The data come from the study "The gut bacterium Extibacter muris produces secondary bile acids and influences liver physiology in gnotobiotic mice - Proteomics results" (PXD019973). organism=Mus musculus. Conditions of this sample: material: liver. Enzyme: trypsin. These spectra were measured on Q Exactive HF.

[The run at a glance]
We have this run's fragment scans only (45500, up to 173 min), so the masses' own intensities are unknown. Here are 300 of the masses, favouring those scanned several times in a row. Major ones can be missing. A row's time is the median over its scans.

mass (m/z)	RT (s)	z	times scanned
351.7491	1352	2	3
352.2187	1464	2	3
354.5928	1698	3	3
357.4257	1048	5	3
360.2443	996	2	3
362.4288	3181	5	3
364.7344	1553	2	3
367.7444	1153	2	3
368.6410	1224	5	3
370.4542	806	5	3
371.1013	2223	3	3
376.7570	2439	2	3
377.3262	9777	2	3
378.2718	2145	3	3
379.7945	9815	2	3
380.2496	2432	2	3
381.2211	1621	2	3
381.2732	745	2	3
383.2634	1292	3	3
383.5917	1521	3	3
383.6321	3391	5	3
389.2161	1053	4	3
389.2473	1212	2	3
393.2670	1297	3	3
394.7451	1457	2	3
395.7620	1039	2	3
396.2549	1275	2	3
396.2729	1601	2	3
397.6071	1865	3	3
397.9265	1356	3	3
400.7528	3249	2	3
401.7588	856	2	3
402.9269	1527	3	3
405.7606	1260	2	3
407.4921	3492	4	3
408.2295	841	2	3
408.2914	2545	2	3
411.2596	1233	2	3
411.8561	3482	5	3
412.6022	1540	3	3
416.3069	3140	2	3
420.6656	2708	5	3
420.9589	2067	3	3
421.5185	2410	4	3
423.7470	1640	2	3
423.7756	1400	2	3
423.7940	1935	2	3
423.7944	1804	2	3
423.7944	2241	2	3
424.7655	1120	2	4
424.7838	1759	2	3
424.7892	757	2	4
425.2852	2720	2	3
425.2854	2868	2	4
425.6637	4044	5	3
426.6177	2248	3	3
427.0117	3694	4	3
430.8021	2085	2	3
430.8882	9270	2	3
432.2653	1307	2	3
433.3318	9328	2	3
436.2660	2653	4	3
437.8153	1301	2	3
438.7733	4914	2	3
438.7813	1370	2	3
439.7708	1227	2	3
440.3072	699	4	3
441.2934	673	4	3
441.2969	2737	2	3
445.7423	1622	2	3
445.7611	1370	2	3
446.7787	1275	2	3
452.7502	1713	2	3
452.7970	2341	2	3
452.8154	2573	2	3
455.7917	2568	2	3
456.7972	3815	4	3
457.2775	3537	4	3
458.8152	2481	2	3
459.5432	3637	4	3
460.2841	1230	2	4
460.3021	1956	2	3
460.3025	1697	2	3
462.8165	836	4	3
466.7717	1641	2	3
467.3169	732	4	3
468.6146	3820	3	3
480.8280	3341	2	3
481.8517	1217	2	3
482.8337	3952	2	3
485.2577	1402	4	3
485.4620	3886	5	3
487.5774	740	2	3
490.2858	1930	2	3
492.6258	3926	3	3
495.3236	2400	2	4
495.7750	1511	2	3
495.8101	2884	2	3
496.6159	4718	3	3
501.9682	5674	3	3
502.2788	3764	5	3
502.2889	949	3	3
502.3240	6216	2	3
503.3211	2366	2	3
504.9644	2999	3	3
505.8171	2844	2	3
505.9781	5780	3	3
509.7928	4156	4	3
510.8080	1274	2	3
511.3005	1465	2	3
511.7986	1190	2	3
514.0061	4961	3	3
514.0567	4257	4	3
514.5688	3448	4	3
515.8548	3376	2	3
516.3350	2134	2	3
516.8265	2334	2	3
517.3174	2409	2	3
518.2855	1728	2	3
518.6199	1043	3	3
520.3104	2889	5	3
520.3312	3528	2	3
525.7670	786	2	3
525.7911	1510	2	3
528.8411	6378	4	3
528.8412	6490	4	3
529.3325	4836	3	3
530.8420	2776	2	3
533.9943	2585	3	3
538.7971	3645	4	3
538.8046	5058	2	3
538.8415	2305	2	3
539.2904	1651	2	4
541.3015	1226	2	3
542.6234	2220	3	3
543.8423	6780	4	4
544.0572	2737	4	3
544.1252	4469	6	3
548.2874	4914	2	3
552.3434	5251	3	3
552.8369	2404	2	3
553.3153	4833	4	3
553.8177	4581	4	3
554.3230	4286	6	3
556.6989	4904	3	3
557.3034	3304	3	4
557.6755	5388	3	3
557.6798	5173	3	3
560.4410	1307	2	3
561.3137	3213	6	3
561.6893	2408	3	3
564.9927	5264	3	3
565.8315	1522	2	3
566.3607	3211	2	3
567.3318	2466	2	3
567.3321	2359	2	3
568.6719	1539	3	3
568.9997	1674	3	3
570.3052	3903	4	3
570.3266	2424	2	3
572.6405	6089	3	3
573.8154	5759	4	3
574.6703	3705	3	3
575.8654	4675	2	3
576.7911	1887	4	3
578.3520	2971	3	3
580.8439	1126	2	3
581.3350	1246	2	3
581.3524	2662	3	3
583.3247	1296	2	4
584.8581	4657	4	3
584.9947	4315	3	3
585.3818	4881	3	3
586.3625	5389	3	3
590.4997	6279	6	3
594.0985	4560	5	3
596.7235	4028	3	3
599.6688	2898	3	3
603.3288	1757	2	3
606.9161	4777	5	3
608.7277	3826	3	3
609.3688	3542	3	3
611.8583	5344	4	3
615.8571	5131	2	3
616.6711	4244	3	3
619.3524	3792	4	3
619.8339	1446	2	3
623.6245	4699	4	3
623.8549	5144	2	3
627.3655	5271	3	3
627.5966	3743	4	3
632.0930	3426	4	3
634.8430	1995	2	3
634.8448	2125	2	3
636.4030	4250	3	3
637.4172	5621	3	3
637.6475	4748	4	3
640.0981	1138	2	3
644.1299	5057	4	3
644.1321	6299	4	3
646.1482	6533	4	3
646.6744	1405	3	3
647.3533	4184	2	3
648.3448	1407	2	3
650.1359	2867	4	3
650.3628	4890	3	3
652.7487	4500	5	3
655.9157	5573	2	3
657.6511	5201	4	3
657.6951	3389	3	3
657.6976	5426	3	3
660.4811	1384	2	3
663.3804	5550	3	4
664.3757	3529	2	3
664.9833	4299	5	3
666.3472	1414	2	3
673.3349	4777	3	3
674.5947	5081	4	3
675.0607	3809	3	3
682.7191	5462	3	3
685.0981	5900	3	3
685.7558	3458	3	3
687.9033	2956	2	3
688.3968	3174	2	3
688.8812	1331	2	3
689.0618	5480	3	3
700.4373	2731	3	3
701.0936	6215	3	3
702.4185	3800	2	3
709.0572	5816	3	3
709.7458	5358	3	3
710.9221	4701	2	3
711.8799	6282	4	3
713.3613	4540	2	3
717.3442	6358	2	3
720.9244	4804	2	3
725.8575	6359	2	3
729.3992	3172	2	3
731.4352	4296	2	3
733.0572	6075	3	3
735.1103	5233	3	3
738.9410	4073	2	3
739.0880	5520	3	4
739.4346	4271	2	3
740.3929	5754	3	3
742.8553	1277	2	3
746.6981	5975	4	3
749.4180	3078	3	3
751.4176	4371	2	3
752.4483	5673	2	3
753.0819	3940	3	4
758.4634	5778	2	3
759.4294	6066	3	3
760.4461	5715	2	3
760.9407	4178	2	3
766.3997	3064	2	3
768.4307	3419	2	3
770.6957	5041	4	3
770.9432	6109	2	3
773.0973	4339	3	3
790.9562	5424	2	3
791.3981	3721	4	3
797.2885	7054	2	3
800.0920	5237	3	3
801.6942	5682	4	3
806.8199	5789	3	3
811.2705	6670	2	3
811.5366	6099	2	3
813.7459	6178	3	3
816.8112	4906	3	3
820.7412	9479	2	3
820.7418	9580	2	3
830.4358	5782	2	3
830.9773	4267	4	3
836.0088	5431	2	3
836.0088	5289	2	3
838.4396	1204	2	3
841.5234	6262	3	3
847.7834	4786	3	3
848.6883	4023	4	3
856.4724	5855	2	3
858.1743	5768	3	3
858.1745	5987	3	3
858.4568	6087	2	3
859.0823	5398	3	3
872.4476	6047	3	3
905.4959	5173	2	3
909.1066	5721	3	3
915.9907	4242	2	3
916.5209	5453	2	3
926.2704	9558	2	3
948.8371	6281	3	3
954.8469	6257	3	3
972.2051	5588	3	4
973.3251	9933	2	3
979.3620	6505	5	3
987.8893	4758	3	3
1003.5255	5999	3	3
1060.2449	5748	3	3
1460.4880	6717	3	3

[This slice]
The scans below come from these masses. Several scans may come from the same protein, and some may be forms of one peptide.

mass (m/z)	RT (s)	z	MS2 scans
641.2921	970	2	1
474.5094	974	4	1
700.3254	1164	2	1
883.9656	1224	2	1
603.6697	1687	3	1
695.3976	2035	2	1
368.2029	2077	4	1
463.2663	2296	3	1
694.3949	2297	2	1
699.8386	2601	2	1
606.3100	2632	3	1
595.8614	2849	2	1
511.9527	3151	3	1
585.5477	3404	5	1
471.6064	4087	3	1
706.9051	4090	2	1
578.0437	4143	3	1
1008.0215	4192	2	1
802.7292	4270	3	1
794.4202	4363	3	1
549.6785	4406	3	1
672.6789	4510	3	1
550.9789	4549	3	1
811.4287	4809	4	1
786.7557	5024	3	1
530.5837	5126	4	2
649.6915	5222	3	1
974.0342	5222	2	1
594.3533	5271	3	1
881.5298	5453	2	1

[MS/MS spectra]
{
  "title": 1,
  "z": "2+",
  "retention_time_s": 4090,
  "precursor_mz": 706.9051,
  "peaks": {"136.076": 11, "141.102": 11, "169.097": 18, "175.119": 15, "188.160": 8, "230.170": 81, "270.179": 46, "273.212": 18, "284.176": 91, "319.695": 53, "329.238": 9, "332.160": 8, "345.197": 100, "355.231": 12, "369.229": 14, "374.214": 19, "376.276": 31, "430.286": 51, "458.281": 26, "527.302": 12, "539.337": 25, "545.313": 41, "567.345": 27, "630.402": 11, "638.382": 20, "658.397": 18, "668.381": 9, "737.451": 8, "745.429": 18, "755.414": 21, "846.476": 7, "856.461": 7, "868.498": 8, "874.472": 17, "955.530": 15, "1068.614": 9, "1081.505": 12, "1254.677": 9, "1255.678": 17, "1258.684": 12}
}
Call: [TMT6plex]-DISLSEYK[TMT6plex] (prob. 0.99)
Peaks accounted for: b1+ (345.20) | tag ion (230.17) | a2+ (430.29) | b3+ (545.31) | y1+ (376.28) | b2+ (458.28) | y2+ (539.34) | y4+ (755.41) | b4+ (658.40) | b5+ (745.43) | b6+ (874.47) | y6+ (955.53) | b3-H2O+ (527.30) | immonium Y (136.08) | a4+ (630.40) | y3+ (668.38) | y7+ (1068.61) | y5+ (868.50) | a6+ (846.48) | b6-H2O+ (856.46)

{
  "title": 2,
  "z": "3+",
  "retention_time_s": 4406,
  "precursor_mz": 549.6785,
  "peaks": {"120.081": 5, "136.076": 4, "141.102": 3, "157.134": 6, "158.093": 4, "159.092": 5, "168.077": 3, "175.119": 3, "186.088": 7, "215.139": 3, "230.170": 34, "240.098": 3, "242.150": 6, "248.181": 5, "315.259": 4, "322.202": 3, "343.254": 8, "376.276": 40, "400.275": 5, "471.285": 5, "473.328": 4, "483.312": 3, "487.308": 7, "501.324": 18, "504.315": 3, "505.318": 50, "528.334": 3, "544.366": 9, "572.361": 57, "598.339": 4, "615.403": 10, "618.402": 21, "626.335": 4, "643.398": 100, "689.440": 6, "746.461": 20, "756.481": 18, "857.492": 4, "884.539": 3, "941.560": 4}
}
Call: [TMT6plex]-ISGRILSSVEK[TMT6plex] (prob. 0.99)
Peaks accounted for: y2+ (505.32) | y1+ (376.28) | tag ion (230.17) | b1+ (343.25) | b3+ (487.31) | a1+ (315.26)

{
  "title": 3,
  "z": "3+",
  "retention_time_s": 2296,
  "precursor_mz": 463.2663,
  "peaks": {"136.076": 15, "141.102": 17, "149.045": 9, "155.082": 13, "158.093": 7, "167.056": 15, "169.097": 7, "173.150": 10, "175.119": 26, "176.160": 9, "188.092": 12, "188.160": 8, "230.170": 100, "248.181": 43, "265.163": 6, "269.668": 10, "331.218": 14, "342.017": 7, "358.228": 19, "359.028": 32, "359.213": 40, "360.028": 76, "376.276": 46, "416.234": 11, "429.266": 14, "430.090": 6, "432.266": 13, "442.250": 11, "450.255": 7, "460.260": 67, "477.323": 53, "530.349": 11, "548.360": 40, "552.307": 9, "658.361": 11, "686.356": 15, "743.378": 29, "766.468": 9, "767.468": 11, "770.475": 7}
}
Call: [TMT6plex]-ETPEGPATK[TMT6plex] (prob. 0.99)
Peaks accounted for: tag ion (230.17) | b2+ (460.26) | y2+ (477.32) | y1+ (376.28) | y3+ (548.36) | b1+ (359.21) | b5+ (743.38) | b4+ (686.36) | a1+ (331.22) | a2+ (432.27) | a4+ (658.36) | y3-H2O+ (530.35) | b2-H2O+ (442.25)

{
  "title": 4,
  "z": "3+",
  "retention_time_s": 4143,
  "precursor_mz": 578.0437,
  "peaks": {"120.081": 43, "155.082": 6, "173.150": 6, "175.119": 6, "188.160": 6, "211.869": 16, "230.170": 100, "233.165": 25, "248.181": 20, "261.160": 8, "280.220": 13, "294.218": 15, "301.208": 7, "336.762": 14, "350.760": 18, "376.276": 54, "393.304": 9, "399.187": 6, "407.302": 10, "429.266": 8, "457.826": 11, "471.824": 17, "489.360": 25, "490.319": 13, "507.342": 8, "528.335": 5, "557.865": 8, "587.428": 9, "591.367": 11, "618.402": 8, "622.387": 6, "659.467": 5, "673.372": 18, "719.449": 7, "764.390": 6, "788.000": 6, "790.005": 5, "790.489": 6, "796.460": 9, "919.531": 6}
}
Call: [TMT6plex]-K[TMT6plex]LLEATELK[TMT6plex] (prob. 0.99)
Peaks accounted for: tag ion (230.17) | y1+ (376.28) | y2+ (489.36) | b2++ (350.76) | b4++ (471.82) | b1++ (294.22) | b3++ (407.30) | b1+ (587.43) | b6++ (557.87) | y3+ (618.40) | b5++ (507.34) | y4+ (719.45) | b7++ (622.39) | y5+ (790.49) | y6+ (919.53)

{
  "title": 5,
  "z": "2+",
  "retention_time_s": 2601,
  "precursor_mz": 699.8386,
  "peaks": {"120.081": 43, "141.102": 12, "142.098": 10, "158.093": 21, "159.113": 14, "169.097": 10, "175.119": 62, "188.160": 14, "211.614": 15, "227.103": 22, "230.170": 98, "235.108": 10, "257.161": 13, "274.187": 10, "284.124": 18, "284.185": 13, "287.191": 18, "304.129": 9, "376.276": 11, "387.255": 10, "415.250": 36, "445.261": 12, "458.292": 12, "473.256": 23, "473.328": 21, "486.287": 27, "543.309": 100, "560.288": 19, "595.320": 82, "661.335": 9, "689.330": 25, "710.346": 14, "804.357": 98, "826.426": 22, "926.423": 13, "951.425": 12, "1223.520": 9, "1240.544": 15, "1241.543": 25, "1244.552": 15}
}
Call: [TMT6plex]-GGESEDFSSVR (prob. 0.99)
Peaks accounted for: b6+ (804.36) | tag ion (230.17) | y5+ (595.32) | y1+ (175.12) | immonium F (120.08) | b5+ (689.33) | b3+ (473.26) | y1-NH3+ (158.09) | b4+ (560.29) | b1+ (287.19) | y6+ (710.35) | y8+ (926.42) | y2-NH3+ (257.16) | b7+ (951.43) | a3+ (445.26) | int(FS) (235.11) | y2+ (274.19) | a5+ (661.34)

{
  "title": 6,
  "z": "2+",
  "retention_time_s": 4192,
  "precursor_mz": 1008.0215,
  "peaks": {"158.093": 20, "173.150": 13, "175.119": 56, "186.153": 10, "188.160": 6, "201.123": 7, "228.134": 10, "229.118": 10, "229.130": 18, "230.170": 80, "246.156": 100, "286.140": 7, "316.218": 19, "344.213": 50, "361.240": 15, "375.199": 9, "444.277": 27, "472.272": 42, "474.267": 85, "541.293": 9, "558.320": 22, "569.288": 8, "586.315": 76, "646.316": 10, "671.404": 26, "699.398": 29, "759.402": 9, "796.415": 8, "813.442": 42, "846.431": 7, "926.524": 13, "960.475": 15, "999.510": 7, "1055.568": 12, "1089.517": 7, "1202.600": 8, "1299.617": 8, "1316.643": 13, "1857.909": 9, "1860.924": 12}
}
Call: [TMT6plex]-NQNINLENSLGDVEAR (prob. 0.99)
Peaks accounted for: y2+ (246.16) | y4+ (474.27) | tag ion (230.17) | b3+ (586.32) | y1+ (175.12) | b1+ (344.21) | b2+ (472.27) | b5+ (813.44) | b4+ (699.40) | a2+ (444.28) | a4+ (671.40) | a3+ (558.32) | y1-NH3+ (158.09) | a1+ (316.22) | y2-NH3+ (229.13) | y9+ (960.48) | b6+ (926.52) | y12+ (1316.64) | b7+ (1055.57) | int(NI) (228.13) | y6+ (646.32) | int(VE) (229.12) | y7+ (759.40) | y3+ (375.20) | b3-NH3+ (569.29) | y12-NH3+ (1299.62) | y11+ (1202.60) | b5-NH3+ (796.42) | y10+ (1089.52) | y8+ (846.43) | int(LGD) (286.14) | prec-NH3++ (999.51) | int(SL) (201.12)

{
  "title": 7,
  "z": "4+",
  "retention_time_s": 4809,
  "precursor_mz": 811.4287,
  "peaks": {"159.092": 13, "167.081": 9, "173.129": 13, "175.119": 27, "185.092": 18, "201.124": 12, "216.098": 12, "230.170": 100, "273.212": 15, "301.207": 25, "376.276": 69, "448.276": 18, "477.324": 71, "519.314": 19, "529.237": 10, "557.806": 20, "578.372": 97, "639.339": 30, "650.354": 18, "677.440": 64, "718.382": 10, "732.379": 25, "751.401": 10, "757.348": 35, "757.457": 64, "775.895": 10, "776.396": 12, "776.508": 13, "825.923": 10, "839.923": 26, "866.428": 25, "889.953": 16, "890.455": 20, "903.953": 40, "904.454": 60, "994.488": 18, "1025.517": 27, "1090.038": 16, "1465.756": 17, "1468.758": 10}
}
Call: NREELDK[TMT6plex]YWSQQIEESTTVVTTK[TMT6plex] (prob. 0.99)
Peaks accounted for: tag ion (230.17) | y3+ (578.37) | y2+ (477.32) | y1+ (376.28) | y4+ (677.44) | b12++ iso1 (904.45) | b12++ (903.95) | b6+ (757.35) | b8++ (639.34) | b11++ (839.92) | b9++ (732.38) | b7++ (557.81) | y5+ (776.51) | immonium W (159.09) | int(TV-CO) (173.13) | b10++ iso1 (776.40) | int(TV) (201.12) | int(SQ) (216.10) | b10++ (775.90) | b4+ (529.24)

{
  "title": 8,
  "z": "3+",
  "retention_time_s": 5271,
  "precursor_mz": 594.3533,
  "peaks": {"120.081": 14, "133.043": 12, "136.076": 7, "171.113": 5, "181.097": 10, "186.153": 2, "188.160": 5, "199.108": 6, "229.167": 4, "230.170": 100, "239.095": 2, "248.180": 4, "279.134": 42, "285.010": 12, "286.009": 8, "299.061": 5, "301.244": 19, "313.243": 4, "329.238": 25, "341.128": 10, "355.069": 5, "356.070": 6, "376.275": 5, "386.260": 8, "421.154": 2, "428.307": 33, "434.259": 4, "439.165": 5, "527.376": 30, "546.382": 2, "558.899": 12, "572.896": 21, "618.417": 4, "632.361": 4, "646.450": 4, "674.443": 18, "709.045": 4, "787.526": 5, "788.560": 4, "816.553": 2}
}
Call: [TMT6plex]-VVVFIK[TMT6plex]PTC[Carbamidomethyl]PY (prob. 0.99)
Peaks accounted for: tag ion (230.17) | y2+ (279.13) | b2+ (428.31) | b3+ (527.38) | b1+ (329.24) | b6++ (572.90) | a1+ (301.24) | b4+ (674.44) | immonium F (120.08) | immonium C(cam) (133.04) | int(PT-H2O) (181.10) | immonium Y (136.08) | int(PT) (199.11) | int(PT-CO) (171.11) | b5+ (787.53) | y3+ (439.17) | a4+ (646.45) | int(FIK[TMT6plex]) (618.42) | y3-H2O+ (421.15)

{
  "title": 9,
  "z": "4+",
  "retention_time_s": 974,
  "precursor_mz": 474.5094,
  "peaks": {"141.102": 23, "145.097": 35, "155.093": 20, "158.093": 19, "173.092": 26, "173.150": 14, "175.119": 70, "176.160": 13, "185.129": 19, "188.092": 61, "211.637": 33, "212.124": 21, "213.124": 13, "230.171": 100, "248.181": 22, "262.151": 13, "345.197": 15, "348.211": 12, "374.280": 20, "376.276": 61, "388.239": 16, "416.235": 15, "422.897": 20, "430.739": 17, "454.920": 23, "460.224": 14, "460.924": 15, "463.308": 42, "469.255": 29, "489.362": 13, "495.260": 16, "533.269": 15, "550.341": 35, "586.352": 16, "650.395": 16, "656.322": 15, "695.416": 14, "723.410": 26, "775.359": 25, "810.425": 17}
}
Call: K[TMT6plex]NNHHEENISSK[TMT6plex] (prob. 0.65); alternatively [TMT6plex]-KNNHHEENISSK[TMT6plex] (prob. 0.30)
The fragments leave the site open.
Peaks accounted for, assuming the first: tag ion (230.17) | y1+ (376.28) | y2+ (463.31) | y3+ (550.34) | b4+ (723.41) | b5++ (430.74) | b6++ (495.26) | b3+ (586.35) | a4+ (695.42)

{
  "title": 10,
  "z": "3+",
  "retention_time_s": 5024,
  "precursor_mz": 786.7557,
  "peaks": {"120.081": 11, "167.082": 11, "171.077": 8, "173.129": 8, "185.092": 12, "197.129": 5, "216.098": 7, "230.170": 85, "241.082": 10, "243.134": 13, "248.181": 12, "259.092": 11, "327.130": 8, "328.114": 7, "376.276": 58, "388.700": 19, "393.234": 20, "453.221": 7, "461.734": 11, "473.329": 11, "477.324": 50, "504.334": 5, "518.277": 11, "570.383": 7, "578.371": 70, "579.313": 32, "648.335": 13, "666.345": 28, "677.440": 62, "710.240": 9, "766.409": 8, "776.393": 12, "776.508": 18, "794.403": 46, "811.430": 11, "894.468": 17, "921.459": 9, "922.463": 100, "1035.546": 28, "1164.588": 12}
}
Against scan 7, the neutral mass is about 884.44 Da lighter. Shared peaks include scan 7's y1+, y2+, y3+, y4+ and y5+.
Call: [TMT6plex]-YWSQQIEESTTVVTTK[TMT6plex] (prob. 0.99)
Peaks accounted for: b5+ (922.46) | tag ion (230.17) | y3+ (578.37) | y4+ (677.44) | y1+ (376.28) | y2+ (477.32) | b4+ (794.40) | b2+ (579.31) | b6+ (1035.55) | b3+ (666.35) | b1+ (393.23) | y5+ (776.51) | a5+ (894.47) | b3-H2O+ (648.34) | int(IE) (243.13) | b4-H2O+ (776.39) | b7+ (1164.59) | int(EE) (259.09) | int(EE-H2O) (241.08) | a4+ (766.41) | int(SQ) (216.10)

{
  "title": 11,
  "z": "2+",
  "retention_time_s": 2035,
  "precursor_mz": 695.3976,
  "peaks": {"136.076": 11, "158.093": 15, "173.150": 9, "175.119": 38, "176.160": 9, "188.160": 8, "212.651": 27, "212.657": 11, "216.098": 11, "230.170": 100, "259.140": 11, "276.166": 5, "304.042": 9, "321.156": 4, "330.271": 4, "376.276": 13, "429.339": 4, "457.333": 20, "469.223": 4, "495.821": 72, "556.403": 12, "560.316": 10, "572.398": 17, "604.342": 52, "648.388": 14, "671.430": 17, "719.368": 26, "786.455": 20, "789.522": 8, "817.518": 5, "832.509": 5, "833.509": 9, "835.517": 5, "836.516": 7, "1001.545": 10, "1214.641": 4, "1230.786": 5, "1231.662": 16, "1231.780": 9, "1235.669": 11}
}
Call: K[TMT6plex]VVDDTNITR (prob. 0.60); alternatively [TMT6plex]-KVVDDTNITR (prob. 0.35)
The fragments leave the site open.
Peaks accounted for, assuming the first: tag ion (230.17) | y5+ (604.34) | y1+ (175.12) | y6+ (719.37) | b5+ (786.46) | b2+ (457.33) | b4+ (671.43) | y1-NH3+ (158.09) | b3+ (556.40) | y2-NH3+ (259.14) | b7+ (1001.55) | y2+ (276.17) | a2+ (429.34) | a1+ (330.27)

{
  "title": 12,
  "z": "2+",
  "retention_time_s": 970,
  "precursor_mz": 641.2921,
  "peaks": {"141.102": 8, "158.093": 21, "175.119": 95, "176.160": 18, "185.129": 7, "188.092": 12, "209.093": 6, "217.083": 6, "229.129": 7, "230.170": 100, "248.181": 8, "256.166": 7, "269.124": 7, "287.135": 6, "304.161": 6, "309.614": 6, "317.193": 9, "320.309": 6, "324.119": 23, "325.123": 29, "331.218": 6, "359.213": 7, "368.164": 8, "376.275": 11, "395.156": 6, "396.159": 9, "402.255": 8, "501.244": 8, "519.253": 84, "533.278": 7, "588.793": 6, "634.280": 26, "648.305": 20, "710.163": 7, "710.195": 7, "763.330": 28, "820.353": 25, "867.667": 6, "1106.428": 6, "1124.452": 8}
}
Call: [TMT6plex]-SSEDDGASER (prob. 0.99)
Peaks accounted for: tag ion (230.17) | y1+ (175.12) | y5+ (519.25) | b5+ (763.33) | y6+ (634.28) | b6+ (820.35) | y1-NH3+ (158.09) | b4+ (648.31) | y5-H2O+ (501.24) | b3+ (533.28) | int(SE) (217.08) | y2+ (304.16) | y2-NH3+ (287.14)

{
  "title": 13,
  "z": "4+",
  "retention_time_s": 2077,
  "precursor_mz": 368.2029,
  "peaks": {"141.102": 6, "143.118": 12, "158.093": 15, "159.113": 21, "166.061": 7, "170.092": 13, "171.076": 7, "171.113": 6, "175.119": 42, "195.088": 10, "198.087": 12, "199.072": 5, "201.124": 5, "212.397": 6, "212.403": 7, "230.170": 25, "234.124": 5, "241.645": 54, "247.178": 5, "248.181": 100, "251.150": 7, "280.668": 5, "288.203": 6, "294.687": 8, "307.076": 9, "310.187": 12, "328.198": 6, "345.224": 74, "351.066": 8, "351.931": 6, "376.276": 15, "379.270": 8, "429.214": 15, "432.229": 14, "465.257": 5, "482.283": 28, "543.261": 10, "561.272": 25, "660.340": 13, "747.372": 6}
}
Call: [TMT6plex]-QSVESDIHGLR (prob. 0.90)
Peaks accounted for: y3+ (345.22) | y4++ (241.65) | y1+ (175.12) | y4+ (482.28) | tag ion (230.17) | y1-NH3+ (158.09) | y3-NH3+ (328.20) | y2+ (288.20) | y4-NH3+ (465.26)

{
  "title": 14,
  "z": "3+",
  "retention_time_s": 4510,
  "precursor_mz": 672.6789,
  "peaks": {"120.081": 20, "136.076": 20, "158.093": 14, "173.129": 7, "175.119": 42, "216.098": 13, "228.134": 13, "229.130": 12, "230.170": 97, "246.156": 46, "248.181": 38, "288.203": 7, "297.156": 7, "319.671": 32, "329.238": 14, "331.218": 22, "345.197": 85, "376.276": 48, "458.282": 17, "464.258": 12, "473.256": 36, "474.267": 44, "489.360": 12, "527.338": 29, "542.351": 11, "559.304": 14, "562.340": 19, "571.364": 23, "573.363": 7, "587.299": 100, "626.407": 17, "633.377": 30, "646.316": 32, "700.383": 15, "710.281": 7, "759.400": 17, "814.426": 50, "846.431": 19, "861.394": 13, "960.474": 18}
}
Compared with scan 6, this peptide measures about 0.99 Da heavier. Recurring here: scan 6's y1+, y2+, y4+, y6+, y7+, y8+ and y9+. Shifted by that mass: scan 6's b1+ to 345.20, b2+ to 473.26, b3+ to 587.30, b4+ to 700.38, b5+ to 814.43.
Call: [TMT6plex]-N[Deamidated]QNINLENSLGDVEAR (prob. 0.99)
Peaks accounted for: b3+ (587.30) | tag ion (230.17) | b1+ (345.20) | b5+ (814.43) | y2+ (246.16) | y4+ (474.27) | y1+ (175.12) | b2+ (473.26) | y6+ (646.32) | y8+ (846.43) | y9+ (960.47) | y7+ (759.40) | b4+ (700.38) | y1-NH3+ (158.09) | a3+ (559.30) | int(NI) (228.13) | y2-NH3+ (229.13)

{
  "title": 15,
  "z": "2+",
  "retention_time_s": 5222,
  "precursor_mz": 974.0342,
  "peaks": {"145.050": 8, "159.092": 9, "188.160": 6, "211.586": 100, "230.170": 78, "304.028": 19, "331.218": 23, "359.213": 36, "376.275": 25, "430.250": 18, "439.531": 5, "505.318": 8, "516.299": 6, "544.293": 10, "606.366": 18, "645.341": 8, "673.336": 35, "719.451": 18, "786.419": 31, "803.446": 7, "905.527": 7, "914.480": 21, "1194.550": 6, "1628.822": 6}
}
Call: [TMT6plex]-EANELQQWITEK[TMT6plex] (prob. 0.99)
Peaks accounted for: tag ion (230.17) | b1+ (359.21) | b4+ (673.34) | b5+ (786.42) | y1+ (376.28) | a1+ (331.22) | b6+ (914.48) | b2+ (430.25) | y3+ (606.37) | y4+ (719.45) | b3+ (544.29) | immonium W (159.09) | a4+ (645.34) | y2+ (505.32) | y5+ (905.53) | a3+ (516.30)

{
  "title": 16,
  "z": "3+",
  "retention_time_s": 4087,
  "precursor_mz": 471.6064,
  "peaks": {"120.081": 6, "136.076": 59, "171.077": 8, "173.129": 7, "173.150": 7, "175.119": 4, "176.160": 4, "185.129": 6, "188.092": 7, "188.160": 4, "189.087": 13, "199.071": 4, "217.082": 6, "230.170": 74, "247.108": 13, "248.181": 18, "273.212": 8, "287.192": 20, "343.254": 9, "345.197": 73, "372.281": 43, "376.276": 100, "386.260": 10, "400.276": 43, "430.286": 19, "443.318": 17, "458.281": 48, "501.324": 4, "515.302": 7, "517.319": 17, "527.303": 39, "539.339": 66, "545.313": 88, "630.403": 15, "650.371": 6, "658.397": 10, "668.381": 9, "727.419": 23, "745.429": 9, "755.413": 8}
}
The same neutral mass as scan 1, at another charge and at about the same time. The peaks in common include that scan's b2+, b3+, b4+, b5+, y1+, y2+, y3+ and y4+.
Call: [TMT6plex]-DISLSEYK[TMT6plex] (prob. 0.99)
Peaks accounted for: y1+ (376.28) | b3+ (545.31) | tag ion (230.17) | b1+ (345.20) | y2+ (539.34) | immonium Y (136.08) | b2+ (458.28) | b3-H2O+ (527.30) | b5-H2O+ (727.42) | a2+ (430.29) | a3+ (517.32) | a4+ (630.40) | int(SE-CO) (189.09) | b4+ (658.40) | y3+ (668.38) | b5+ (745.43) | y4+ (755.41) | y3-H2O+ (650.37) | int(SE) (217.08) | int(SE-H2O) (199.07)

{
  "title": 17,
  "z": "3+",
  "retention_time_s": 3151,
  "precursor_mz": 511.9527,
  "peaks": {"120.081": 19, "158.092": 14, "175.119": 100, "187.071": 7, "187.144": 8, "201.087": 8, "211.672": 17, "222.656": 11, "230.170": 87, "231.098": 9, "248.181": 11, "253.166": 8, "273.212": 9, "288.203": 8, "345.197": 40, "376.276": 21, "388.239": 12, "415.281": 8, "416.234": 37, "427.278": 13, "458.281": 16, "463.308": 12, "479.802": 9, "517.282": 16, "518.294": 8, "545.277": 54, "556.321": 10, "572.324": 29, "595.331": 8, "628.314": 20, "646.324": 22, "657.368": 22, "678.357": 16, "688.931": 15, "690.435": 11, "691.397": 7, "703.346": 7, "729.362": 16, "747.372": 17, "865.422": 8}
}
Call: [TMT6plex]-DAETTLTELRR (prob. 0.99)
Peaks accounted for: y1+ (175.12) | tag ion (230.17) | b3+ (545.28) | b1+ (345.20) | b2+ (416.23) | b4+ (646.32) | y5-NH3+ (657.37) | b4-H2O+ (628.31) | b5+ (747.37) | b5-H2O+ (729.36) | a3+ (517.28) | y1-NH3+ (158.09) | y3-NH3+ (427.28) | a2+ (388.24) | y3++ (222.66) | y4-NH3+ (556.32) | int(ET) (231.10) | y10++ (595.33) | int(AE) (201.09)

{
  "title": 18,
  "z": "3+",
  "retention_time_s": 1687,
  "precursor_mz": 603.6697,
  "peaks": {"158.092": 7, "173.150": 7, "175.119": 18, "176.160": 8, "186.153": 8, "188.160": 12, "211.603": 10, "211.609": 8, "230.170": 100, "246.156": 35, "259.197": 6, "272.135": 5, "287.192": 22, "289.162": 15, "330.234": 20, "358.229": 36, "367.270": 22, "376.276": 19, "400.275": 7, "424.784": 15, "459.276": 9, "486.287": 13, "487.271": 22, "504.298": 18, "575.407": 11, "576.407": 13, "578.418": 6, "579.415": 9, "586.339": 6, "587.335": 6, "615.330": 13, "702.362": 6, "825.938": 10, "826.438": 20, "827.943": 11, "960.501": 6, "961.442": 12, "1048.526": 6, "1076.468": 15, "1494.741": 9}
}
Call: [TMT6plex]-GAEQSGSDDK[TMT6plex]K[TMT6plex] (prob. 0.99)
Peaks accounted for: tag ion (230.17) | b2+ (358.23) | y2++ (367.27) | b1+ (287.19) | b3+ (487.27) | a2+ (330.23) | y1+ (376.28) | b9+ (1076.47) | y3++ (424.78) | b4+ (615.33) | b8+ (961.44) | a3+ (459.28) | a1+ (259.20) | a4+ (587.34) | b5+ (702.36)

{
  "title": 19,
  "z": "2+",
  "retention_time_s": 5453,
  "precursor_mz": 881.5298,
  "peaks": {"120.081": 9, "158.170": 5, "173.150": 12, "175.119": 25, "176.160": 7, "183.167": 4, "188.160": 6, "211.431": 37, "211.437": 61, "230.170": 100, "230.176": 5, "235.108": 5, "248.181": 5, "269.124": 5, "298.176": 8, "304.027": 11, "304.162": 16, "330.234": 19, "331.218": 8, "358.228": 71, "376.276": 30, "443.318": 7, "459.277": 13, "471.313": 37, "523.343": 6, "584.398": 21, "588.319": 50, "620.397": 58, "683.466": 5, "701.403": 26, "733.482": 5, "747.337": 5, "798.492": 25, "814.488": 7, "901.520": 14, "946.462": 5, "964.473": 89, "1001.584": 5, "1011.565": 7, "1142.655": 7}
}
Call: [TMT6plex]-TQEILSQLPFK[TMT6plex] (prob. 0.99)
Peaks accounted for: tag ion (230.17) | y3+ (620.40) | b3+ (588.32) | y1+ (376.28) | b4+ (701.40) | b6+ (901.52) | b2+ (459.28) | immonium F (120.08) | b1+ (331.22) | b5+ (814.49) | b7-H2O+ (1011.57) | b8+ (1142.66) | y2+ (523.34) | y4+ (733.48)

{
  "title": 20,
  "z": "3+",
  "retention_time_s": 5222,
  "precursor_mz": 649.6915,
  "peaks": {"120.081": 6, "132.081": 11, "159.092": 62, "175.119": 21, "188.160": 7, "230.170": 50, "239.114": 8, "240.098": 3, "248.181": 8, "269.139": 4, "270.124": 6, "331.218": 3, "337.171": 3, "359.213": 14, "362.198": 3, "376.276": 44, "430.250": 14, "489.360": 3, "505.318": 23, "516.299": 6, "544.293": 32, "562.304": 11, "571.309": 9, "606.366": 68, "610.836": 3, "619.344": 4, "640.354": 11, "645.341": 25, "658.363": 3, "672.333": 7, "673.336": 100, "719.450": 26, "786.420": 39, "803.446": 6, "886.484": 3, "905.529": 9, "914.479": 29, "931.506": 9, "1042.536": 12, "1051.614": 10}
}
The same neutral mass as scan 15, at another charge and at about the same time. Recurring here: scan 15's b4+, b5+, b6+, y1+, y2+, y3+, y4+ and y5+.
Call: [TMT6plex]-EANELQQWITEK[TMT6plex] (prob. 0.99)
Peaks accounted for: b4+ (673.34) | y3+ (606.37) | immonium W (159.09) | tag ion (230.17) | y1+ (376.28) | b5+ (786.42) | b3+ (544.29) | b6+ (914.48) | y4+ (719.45) | a4+ (645.34) | y2+ (505.32) | b1+ (359.21) | b2+ (430.25) | b7+ (1042.54) | y5+ (905.53) | a3+ (516.30) | a6+ (886.48) | a1+ (331.22)

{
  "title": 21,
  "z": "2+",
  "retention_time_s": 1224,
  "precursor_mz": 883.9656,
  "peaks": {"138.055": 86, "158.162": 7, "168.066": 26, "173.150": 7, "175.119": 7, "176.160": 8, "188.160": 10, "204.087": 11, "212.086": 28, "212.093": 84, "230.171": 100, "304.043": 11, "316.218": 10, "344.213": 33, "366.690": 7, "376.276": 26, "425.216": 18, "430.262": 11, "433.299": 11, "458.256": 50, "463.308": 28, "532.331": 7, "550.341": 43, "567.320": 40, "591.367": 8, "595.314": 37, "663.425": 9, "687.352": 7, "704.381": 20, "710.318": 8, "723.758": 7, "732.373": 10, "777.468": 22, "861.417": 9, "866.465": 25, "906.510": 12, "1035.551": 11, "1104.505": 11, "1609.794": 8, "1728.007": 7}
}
Call: [TMT6plex]-NNHHEENISSK[TMT6plex] (prob. 0.99)
Peaks accounted for: tag ion (230.17) | b2+ (458.26) | y3+ (550.34) | a3+ (567.32) | b3+ (595.31) | b1+ (344.21) | y2+ (463.31) | y1+ (376.28) | y5+ (777.47) | a4+ (704.38) | y6+ (906.51) | y7+ (1035.55) | a2+ (430.26) | b7+ (1104.51) | b4+ (732.37) | a1+ (316.22) | b5+ (861.42) | y4+ (663.43) | y3-H2O+ (532.33)

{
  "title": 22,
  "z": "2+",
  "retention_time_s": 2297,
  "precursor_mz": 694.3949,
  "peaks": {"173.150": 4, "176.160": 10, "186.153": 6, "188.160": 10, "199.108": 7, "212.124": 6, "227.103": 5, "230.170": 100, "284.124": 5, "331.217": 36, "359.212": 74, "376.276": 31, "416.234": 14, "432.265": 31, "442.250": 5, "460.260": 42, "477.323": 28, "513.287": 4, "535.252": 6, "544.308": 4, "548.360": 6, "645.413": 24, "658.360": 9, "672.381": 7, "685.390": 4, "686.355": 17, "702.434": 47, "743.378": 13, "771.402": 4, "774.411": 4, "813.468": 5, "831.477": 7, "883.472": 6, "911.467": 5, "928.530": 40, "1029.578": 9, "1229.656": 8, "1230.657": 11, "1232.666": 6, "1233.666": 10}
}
Same neutral mass as scan 3, in a different charge state and at about the same time. The peaks in common include scan 3's b1+, b2+, b4+, b5+, y1+, y2+ and y3+.
Call: [TMT6plex]-ETPEGPATK[TMT6plex] (prob. 0.99)
Peaks accounted for: tag ion (230.17) | b1+ (359.21) | y5+ (702.43) | b2+ (460.26) | y7+ (928.53) | a1+ (331.22) | y1+ (376.28) | a2+ (432.27) | y2+ (477.32) | y4+ (645.41) | b4+ (686.36) | b5+ (743.38) | a4+ (658.36) | y8+ (1029.58) | y6+ (831.48) | int(TP) (199.11) | y3+ (548.36) | a7+ (883.47) | b7+ (911.47) | y6-H2O+ (813.47) | int(PE) (227.10) | b2-H2O+ (442.25) | int(PEG) (284.12) | prec-H2O++ (685.39)

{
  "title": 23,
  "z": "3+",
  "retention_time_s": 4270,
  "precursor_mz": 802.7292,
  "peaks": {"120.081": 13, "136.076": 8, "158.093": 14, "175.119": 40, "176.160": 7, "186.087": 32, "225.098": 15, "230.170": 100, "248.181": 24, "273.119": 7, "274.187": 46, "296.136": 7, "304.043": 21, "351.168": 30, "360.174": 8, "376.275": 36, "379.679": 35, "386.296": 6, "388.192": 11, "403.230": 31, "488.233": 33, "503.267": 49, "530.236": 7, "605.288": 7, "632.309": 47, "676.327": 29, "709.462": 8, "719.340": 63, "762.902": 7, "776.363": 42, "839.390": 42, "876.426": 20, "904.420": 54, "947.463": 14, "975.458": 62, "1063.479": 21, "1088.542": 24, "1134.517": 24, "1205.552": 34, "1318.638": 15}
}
Call: [TMT6plex]-SADESGQALLAASHYASDEVR (prob. 0.99)
Peaks accounted for: tag ion (230.17) | b5+ (719.34) | b8+ (975.46) | b7+ (904.42) | b3+ (503.27) | b4+ (632.31) | y2+ (274.19) | b6+ (776.36) | y7+ (839.39) | y1+ (175.12) | y11+ (1205.55) | int(GQ) (186.09) | y3+ (403.23) | y6+ (676.33) | b9+ (1088.54) | y10+ (1134.52) | y9+ (1063.48) | a7+ (876.43) | int(SH) (225.10) | y12+ (1318.64) | a8+ (947.46) | y1-NH3+ (158.09) | immonium Y (136.08) | int(ASH) (296.14) | int(SGQ) (273.12) | y5+ (605.29)

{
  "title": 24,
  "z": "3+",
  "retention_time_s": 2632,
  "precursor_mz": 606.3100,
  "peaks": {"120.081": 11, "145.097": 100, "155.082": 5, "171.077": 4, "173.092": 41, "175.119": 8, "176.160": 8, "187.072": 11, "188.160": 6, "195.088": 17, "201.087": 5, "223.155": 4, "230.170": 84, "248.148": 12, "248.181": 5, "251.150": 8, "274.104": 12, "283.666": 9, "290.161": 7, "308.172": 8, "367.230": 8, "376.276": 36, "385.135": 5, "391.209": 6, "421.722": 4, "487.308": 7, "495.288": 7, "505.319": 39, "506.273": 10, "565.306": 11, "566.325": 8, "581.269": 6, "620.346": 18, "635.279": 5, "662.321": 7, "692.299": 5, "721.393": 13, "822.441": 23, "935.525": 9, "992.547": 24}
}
Call: [TMT6plex]-HQAFEAELSANQSR (prob. 0.90)
Peaks accounted for: tag ion (230.17) | b2++ (248.15) | immonium F (120.08) | b3++ (283.67) | y1+ (175.12) | b1+ (367.23) | b3+ (566.33) | y6+ (662.32) | b2+ (495.29) | b5++ (421.72)

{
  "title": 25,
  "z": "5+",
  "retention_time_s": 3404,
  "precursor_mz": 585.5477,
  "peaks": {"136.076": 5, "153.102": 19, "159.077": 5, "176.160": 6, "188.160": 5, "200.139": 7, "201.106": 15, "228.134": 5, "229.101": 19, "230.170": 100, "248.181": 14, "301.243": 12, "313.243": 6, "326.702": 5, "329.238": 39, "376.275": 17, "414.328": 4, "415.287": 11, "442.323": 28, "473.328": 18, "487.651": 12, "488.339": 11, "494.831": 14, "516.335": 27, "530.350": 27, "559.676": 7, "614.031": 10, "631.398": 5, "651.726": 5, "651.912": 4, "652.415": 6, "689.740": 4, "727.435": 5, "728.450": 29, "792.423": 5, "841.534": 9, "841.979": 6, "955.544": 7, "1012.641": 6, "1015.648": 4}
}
Call: TGK[TMT6plex]PMINLYTDK[TMT6plex]DTGK[TMT6plex]PK[TMT6plex] (prob. 0.98)
Peaks accounted for: tag ion (230.17) | b3+ (516.34) | y2+ (473.33) | y1+ (376.28) | y5++ (494.83) | y7+++ (487.65) | a3+ (488.34) | y10+++ (614.03) | y9+++ (559.68) | y13+++ (727.44) | y11+++ (651.73) | b2+ (159.08) | immonium Y (136.08) | y12+++ (689.74)

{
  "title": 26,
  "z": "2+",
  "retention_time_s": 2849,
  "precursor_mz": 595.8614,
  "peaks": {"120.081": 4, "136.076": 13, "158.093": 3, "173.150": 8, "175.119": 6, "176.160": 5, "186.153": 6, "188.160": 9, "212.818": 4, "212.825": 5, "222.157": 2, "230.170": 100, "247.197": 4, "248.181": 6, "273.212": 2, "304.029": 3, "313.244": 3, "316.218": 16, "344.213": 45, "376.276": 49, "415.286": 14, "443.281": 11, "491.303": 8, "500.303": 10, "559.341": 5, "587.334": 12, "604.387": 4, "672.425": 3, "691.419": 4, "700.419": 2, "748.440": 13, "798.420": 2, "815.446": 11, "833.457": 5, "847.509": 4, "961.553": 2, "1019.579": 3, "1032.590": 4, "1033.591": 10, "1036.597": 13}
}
Call: [TMT6plex]-NVGSLDK[TMT6plex] (prob. 0.99)
Peaks accounted for: tag ion (230.17) | y1+ (376.28) | b1+ (344.21) | a1+ (316.22) | a2+ (415.29) | y5+ (748.44) | b4+ (587.33) | b6+ (815.45) | b2+ (443.28) | b3+ (500.30) | y2+ (491.30) | a4+ (559.34) | y3+ (604.39) | y4+ (691.42) | y6+ (847.51) | a5+ (672.43) | b5+ (700.42) | b6-NH3+ (798.42)

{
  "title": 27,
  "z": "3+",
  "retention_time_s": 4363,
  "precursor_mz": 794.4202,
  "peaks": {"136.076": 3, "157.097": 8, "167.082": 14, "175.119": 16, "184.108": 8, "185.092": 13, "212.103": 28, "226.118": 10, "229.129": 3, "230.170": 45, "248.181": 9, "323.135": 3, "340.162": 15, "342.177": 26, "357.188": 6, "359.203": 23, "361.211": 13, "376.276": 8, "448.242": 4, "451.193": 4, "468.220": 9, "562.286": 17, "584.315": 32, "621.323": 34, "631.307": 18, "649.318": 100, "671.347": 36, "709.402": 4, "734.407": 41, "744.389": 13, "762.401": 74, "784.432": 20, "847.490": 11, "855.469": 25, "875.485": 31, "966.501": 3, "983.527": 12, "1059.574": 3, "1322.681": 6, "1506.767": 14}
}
Call: [TMT6plex]-MSGGSLIPSPNQQALSPQPSR (prob. 0.99)
Peaks accounted for: b5+ (649.32) | b6+ (762.40) | tag ion (230.17) | a6+ (734.41) | y6+ (671.35) | a5+ (621.32) | y5+ (584.32) | b7+ (875.49) | int(PN) (212.10) | y3-NH3+ (342.18) | y8+ (855.47) | y3+ (359.20) | y7+ (784.43) | b5-H2O+ (631.31) | b4+ (562.29) | y1+ (175.12) | int(PNQ) (340.16) | int(PS-H2O) (167.08) | y14+ (1506.77) | b1+ (361.21) | b6-H2O+ (744.39) | int(PS) (185.09) | y9+ (983.53) | a7+ (847.49) | int(PQ) (226.12) | int(PNQQ) (468.22) | int(PN-CO) (184.11) | int(PS-CO) (157.10) | y12+ (1322.68) | b2+ (448.24) | b9+ (1059.57) | y9-NH3+ (966.50)

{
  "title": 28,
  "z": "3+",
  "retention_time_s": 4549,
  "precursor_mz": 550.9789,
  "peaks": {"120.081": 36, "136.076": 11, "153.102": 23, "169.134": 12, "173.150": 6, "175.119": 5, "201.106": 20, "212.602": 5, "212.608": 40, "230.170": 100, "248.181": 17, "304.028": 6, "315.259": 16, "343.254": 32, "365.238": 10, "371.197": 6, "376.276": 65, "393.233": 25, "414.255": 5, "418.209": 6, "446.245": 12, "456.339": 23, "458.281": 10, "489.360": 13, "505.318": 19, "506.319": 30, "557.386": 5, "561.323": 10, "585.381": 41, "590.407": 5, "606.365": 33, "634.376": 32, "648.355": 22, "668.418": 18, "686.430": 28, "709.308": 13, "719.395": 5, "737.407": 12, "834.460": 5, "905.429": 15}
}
Call: [TMT6plex]-IIETMPMTEK[TMT6plex] (prob. 0.99)
Peaks accounted for: tag ion (230.17) | y1+ (376.28) | b3+ (585.38) | y3+ (606.37) | b1+ (343.25) | b4+ (686.43) | b2+ (456.34) | y2+ (505.32) | b4-H2O+ (668.42) | a1+ (315.26) | y4+ (737.41) | y5+ (834.46) | a3+ (557.39) | y4-H2O+ (719.40)

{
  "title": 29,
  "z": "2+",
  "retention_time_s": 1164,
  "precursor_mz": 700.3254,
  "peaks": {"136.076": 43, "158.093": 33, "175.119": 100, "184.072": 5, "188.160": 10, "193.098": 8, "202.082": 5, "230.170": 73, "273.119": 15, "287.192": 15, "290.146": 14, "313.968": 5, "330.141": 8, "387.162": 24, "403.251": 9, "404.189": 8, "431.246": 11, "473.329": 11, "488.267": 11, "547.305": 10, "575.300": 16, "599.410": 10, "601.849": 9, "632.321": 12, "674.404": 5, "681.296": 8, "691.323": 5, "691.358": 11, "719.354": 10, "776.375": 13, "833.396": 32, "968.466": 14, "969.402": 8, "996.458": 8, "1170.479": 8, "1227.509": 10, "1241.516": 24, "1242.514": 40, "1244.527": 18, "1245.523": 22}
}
Call: [TMT6plex]-GGSGSGSGGYGGDR (prob. 0.99)
Peaks accounted for: y1+ (175.12) | tag ion (230.17) | immonium Y (136.08) | y1-NH3+ (158.09) | b9+ (833.40) | y4-NH3+ (387.16) | b5+ (575.30) | b1+ (287.19) | y2-NH3+ (273.12) | a10+ (968.47) | y2+ (290.15) | b8+ (776.38) | b6+ (632.32) | b3+ (431.25) | a7+ (691.36) | b4+ (488.27) | a5+ (547.31) | b7+ (719.35) | a3+ (403.25) | y3-NH3+ (330.14) | y7+ (681.30) | y11+ (969.40) | b10+ (996.46) | y4+ (404.19) | int(GSG) (202.08) | int(GSG-H2O) (184.07) | prec-H2O++ (691.32)

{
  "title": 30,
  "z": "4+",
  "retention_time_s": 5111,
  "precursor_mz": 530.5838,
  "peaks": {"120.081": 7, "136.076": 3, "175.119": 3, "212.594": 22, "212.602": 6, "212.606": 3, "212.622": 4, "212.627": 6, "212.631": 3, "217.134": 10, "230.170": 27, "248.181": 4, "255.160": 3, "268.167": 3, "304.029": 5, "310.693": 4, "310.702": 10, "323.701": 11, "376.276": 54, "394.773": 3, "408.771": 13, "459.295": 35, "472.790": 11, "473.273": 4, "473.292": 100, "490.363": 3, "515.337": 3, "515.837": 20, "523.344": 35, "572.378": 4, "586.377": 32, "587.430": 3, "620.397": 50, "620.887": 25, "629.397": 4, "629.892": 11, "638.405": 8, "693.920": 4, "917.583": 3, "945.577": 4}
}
Relative to scan 19, the neutral mass is about 357.26 Da heavier. Recurring here: scan 19's y1+, y2+ and y3+. Moved by the same mass: scan 19's b3+ to 945.58 (b4+ here).
Call: [TMT6plex]-K[TMT6plex]TQEILSQLPFK[TMT6plex] (prob. 0.99)
Peaks accounted for: b4++ (473.29) | y1+ (376.28) | y3+ (620.40) | y2+ (523.34) | b6++ (586.38) | tag ion (230.17) | b7-H2O++ (620.89) | b3++ (408.77) | b7++ (629.89) | y3++ (310.70) | immonium F (120.08) | b4+ (945.58) | b8++ (693.92) | a4+ (917.58) | b1+ (587.43)

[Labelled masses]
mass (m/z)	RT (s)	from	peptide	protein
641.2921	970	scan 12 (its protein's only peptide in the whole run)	[TMT6plex]-SSEDDGASER	Amfr (rests on one peptide)
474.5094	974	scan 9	K[TMT6plex]NNHHEENISSK[TMT6plex] (site uncertain)	Sptan1
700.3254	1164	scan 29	[TMT6plex]-GGSGSGSGGYGGDR	Taf15
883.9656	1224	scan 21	[TMT6plex]-NNHHEENISSK[TMT6plex]	Sptan1
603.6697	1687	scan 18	[TMT6plex]-GAEQSGSDDK[TMT6plex]K[TMT6plex]	Acbd5
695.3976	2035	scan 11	K[TMT6plex]VVDDTNITR (site uncertain)	Krt18 (or a close relative)
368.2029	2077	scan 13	[TMT6plex]-QSVESDIHGLR	Krt18 (or a close relative)
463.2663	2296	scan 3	[TMT6plex]-ETPEGPATK[TMT6plex]	Mavs
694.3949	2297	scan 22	[TMT6plex]-ETPEGPATK[TMT6plex]	Mavs
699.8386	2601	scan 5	[TMT6plex]-GGESEDFSSVR	Acbd5
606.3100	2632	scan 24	[TMT6plex]-HQAFEAELSANQSR	Sptan1
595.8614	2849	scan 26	[TMT6plex]-NVGSLDK[TMT6plex]	Iscu
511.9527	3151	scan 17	[TMT6plex]-DAETTLTELRR	Krt18 (or a close relative)
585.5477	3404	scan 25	TGK[TMT6plex]PMINLYTDK[TMT6plex]DTGK[TMT6plex]PK[TMT6plex]	Taf15
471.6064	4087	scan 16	[TMT6plex]-DISLSEYK[TMT6plex]	Prdx1
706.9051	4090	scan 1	[TMT6plex]-DISLSEYK[TMT6plex]	Prdx1
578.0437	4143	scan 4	[TMT6plex]-K[TMT6plex]LLEATELK[TMT6plex]	Sptan1
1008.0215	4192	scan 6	[TMT6plex]-NQNINLENSLGDVEAR	Krt18 (or a close relative)
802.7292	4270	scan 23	[TMT6plex]-SADESGQALLAASHYASDEVR	Sptan1
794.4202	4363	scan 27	[TMT6plex]-MSGGSLIPSPNQQALSPQPSR	Mavs
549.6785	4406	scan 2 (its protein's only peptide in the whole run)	[TMT6plex]-ISGRILSSVEK[TMT6plex]	Nbeal1 (rests on one peptide)
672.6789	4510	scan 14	[TMT6plex]-N[Deamidated]QNINLENSLGDVEAR	Krt18 (or a close relative)
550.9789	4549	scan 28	[TMT6plex]-IIETMPMTEK[TMT6plex]	Acbd5
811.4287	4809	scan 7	NREELDK[TMT6plex]YWSQQIEESTTVVTTK[TMT6plex]	Krt18 (or a close relative)
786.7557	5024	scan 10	[TMT6plex]-YWSQQIEESTTVVTTK[TMT6plex]	Krt18 (or a close relative)
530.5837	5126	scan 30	[TMT6plex]-K[TMT6plex]TQEILSQLPFK[TMT6plex]	Glrx
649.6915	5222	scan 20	[TMT6plex]-EANELQQWITEK[TMT6plex]	Sptan1
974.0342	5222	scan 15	[TMT6plex]-EANELQQWITEK[TMT6plex]	Sptan1
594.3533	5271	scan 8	[TMT6plex]-VVVFIK[TMT6plex]PTC[Carbamidomethyl]PY	Glrx
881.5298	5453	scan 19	[TMT6plex]-TQEILSQLPFK[TMT6plex]	Glrx

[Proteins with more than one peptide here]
- Scans 3, 22 and 27: 2 peptides of Mitochondrial antiviral-signaling protein (Mavs, Q8VCF0). These scans cover residues 171-191 and 363-371 of its 503 residues.
- Scans 4, 9, 15, 20, 21, 23 and 24: 6 peptides of Spectrin alpha chain, non-erythrocytic 1 (Sptan1, P16546). These scans cover residues 419-439, 614-627, 662-670, 1099-1110 and 1939-1950 of its 2472 residues.
- Scans 5, 18 and 28: 3 peptides of Acyl-CoA-binding domain-containing protein 5 (Acbd5, Q5XG73). These scans cover residues 127-136, 202-212 and 374-384 of its 508 residues.
- Scans 6, 7, 10, 11, 13, 14 and 17: 6 peptides of Keratin, type I cytoskeletal 18 (Krt18, P05784). These scans cover residues 169-189, 256-278, 284-294 and 308-323 of its 423 residues.
- Scans 8, 19 and 30: 3 peptides of Glutaredoxin-1 (Glrx, Q9QUH0). These scans cover residues 15-25 and 28-39 of its 107 residues.
- Scans 25 and 29: 2 peptides of TAF15 RNA polymerase II, TATA box binding protein (TBP)-associated factor (Taf15, Q8BQ46). These scans cover residues 264-281 and 506-519 of its 557 residues.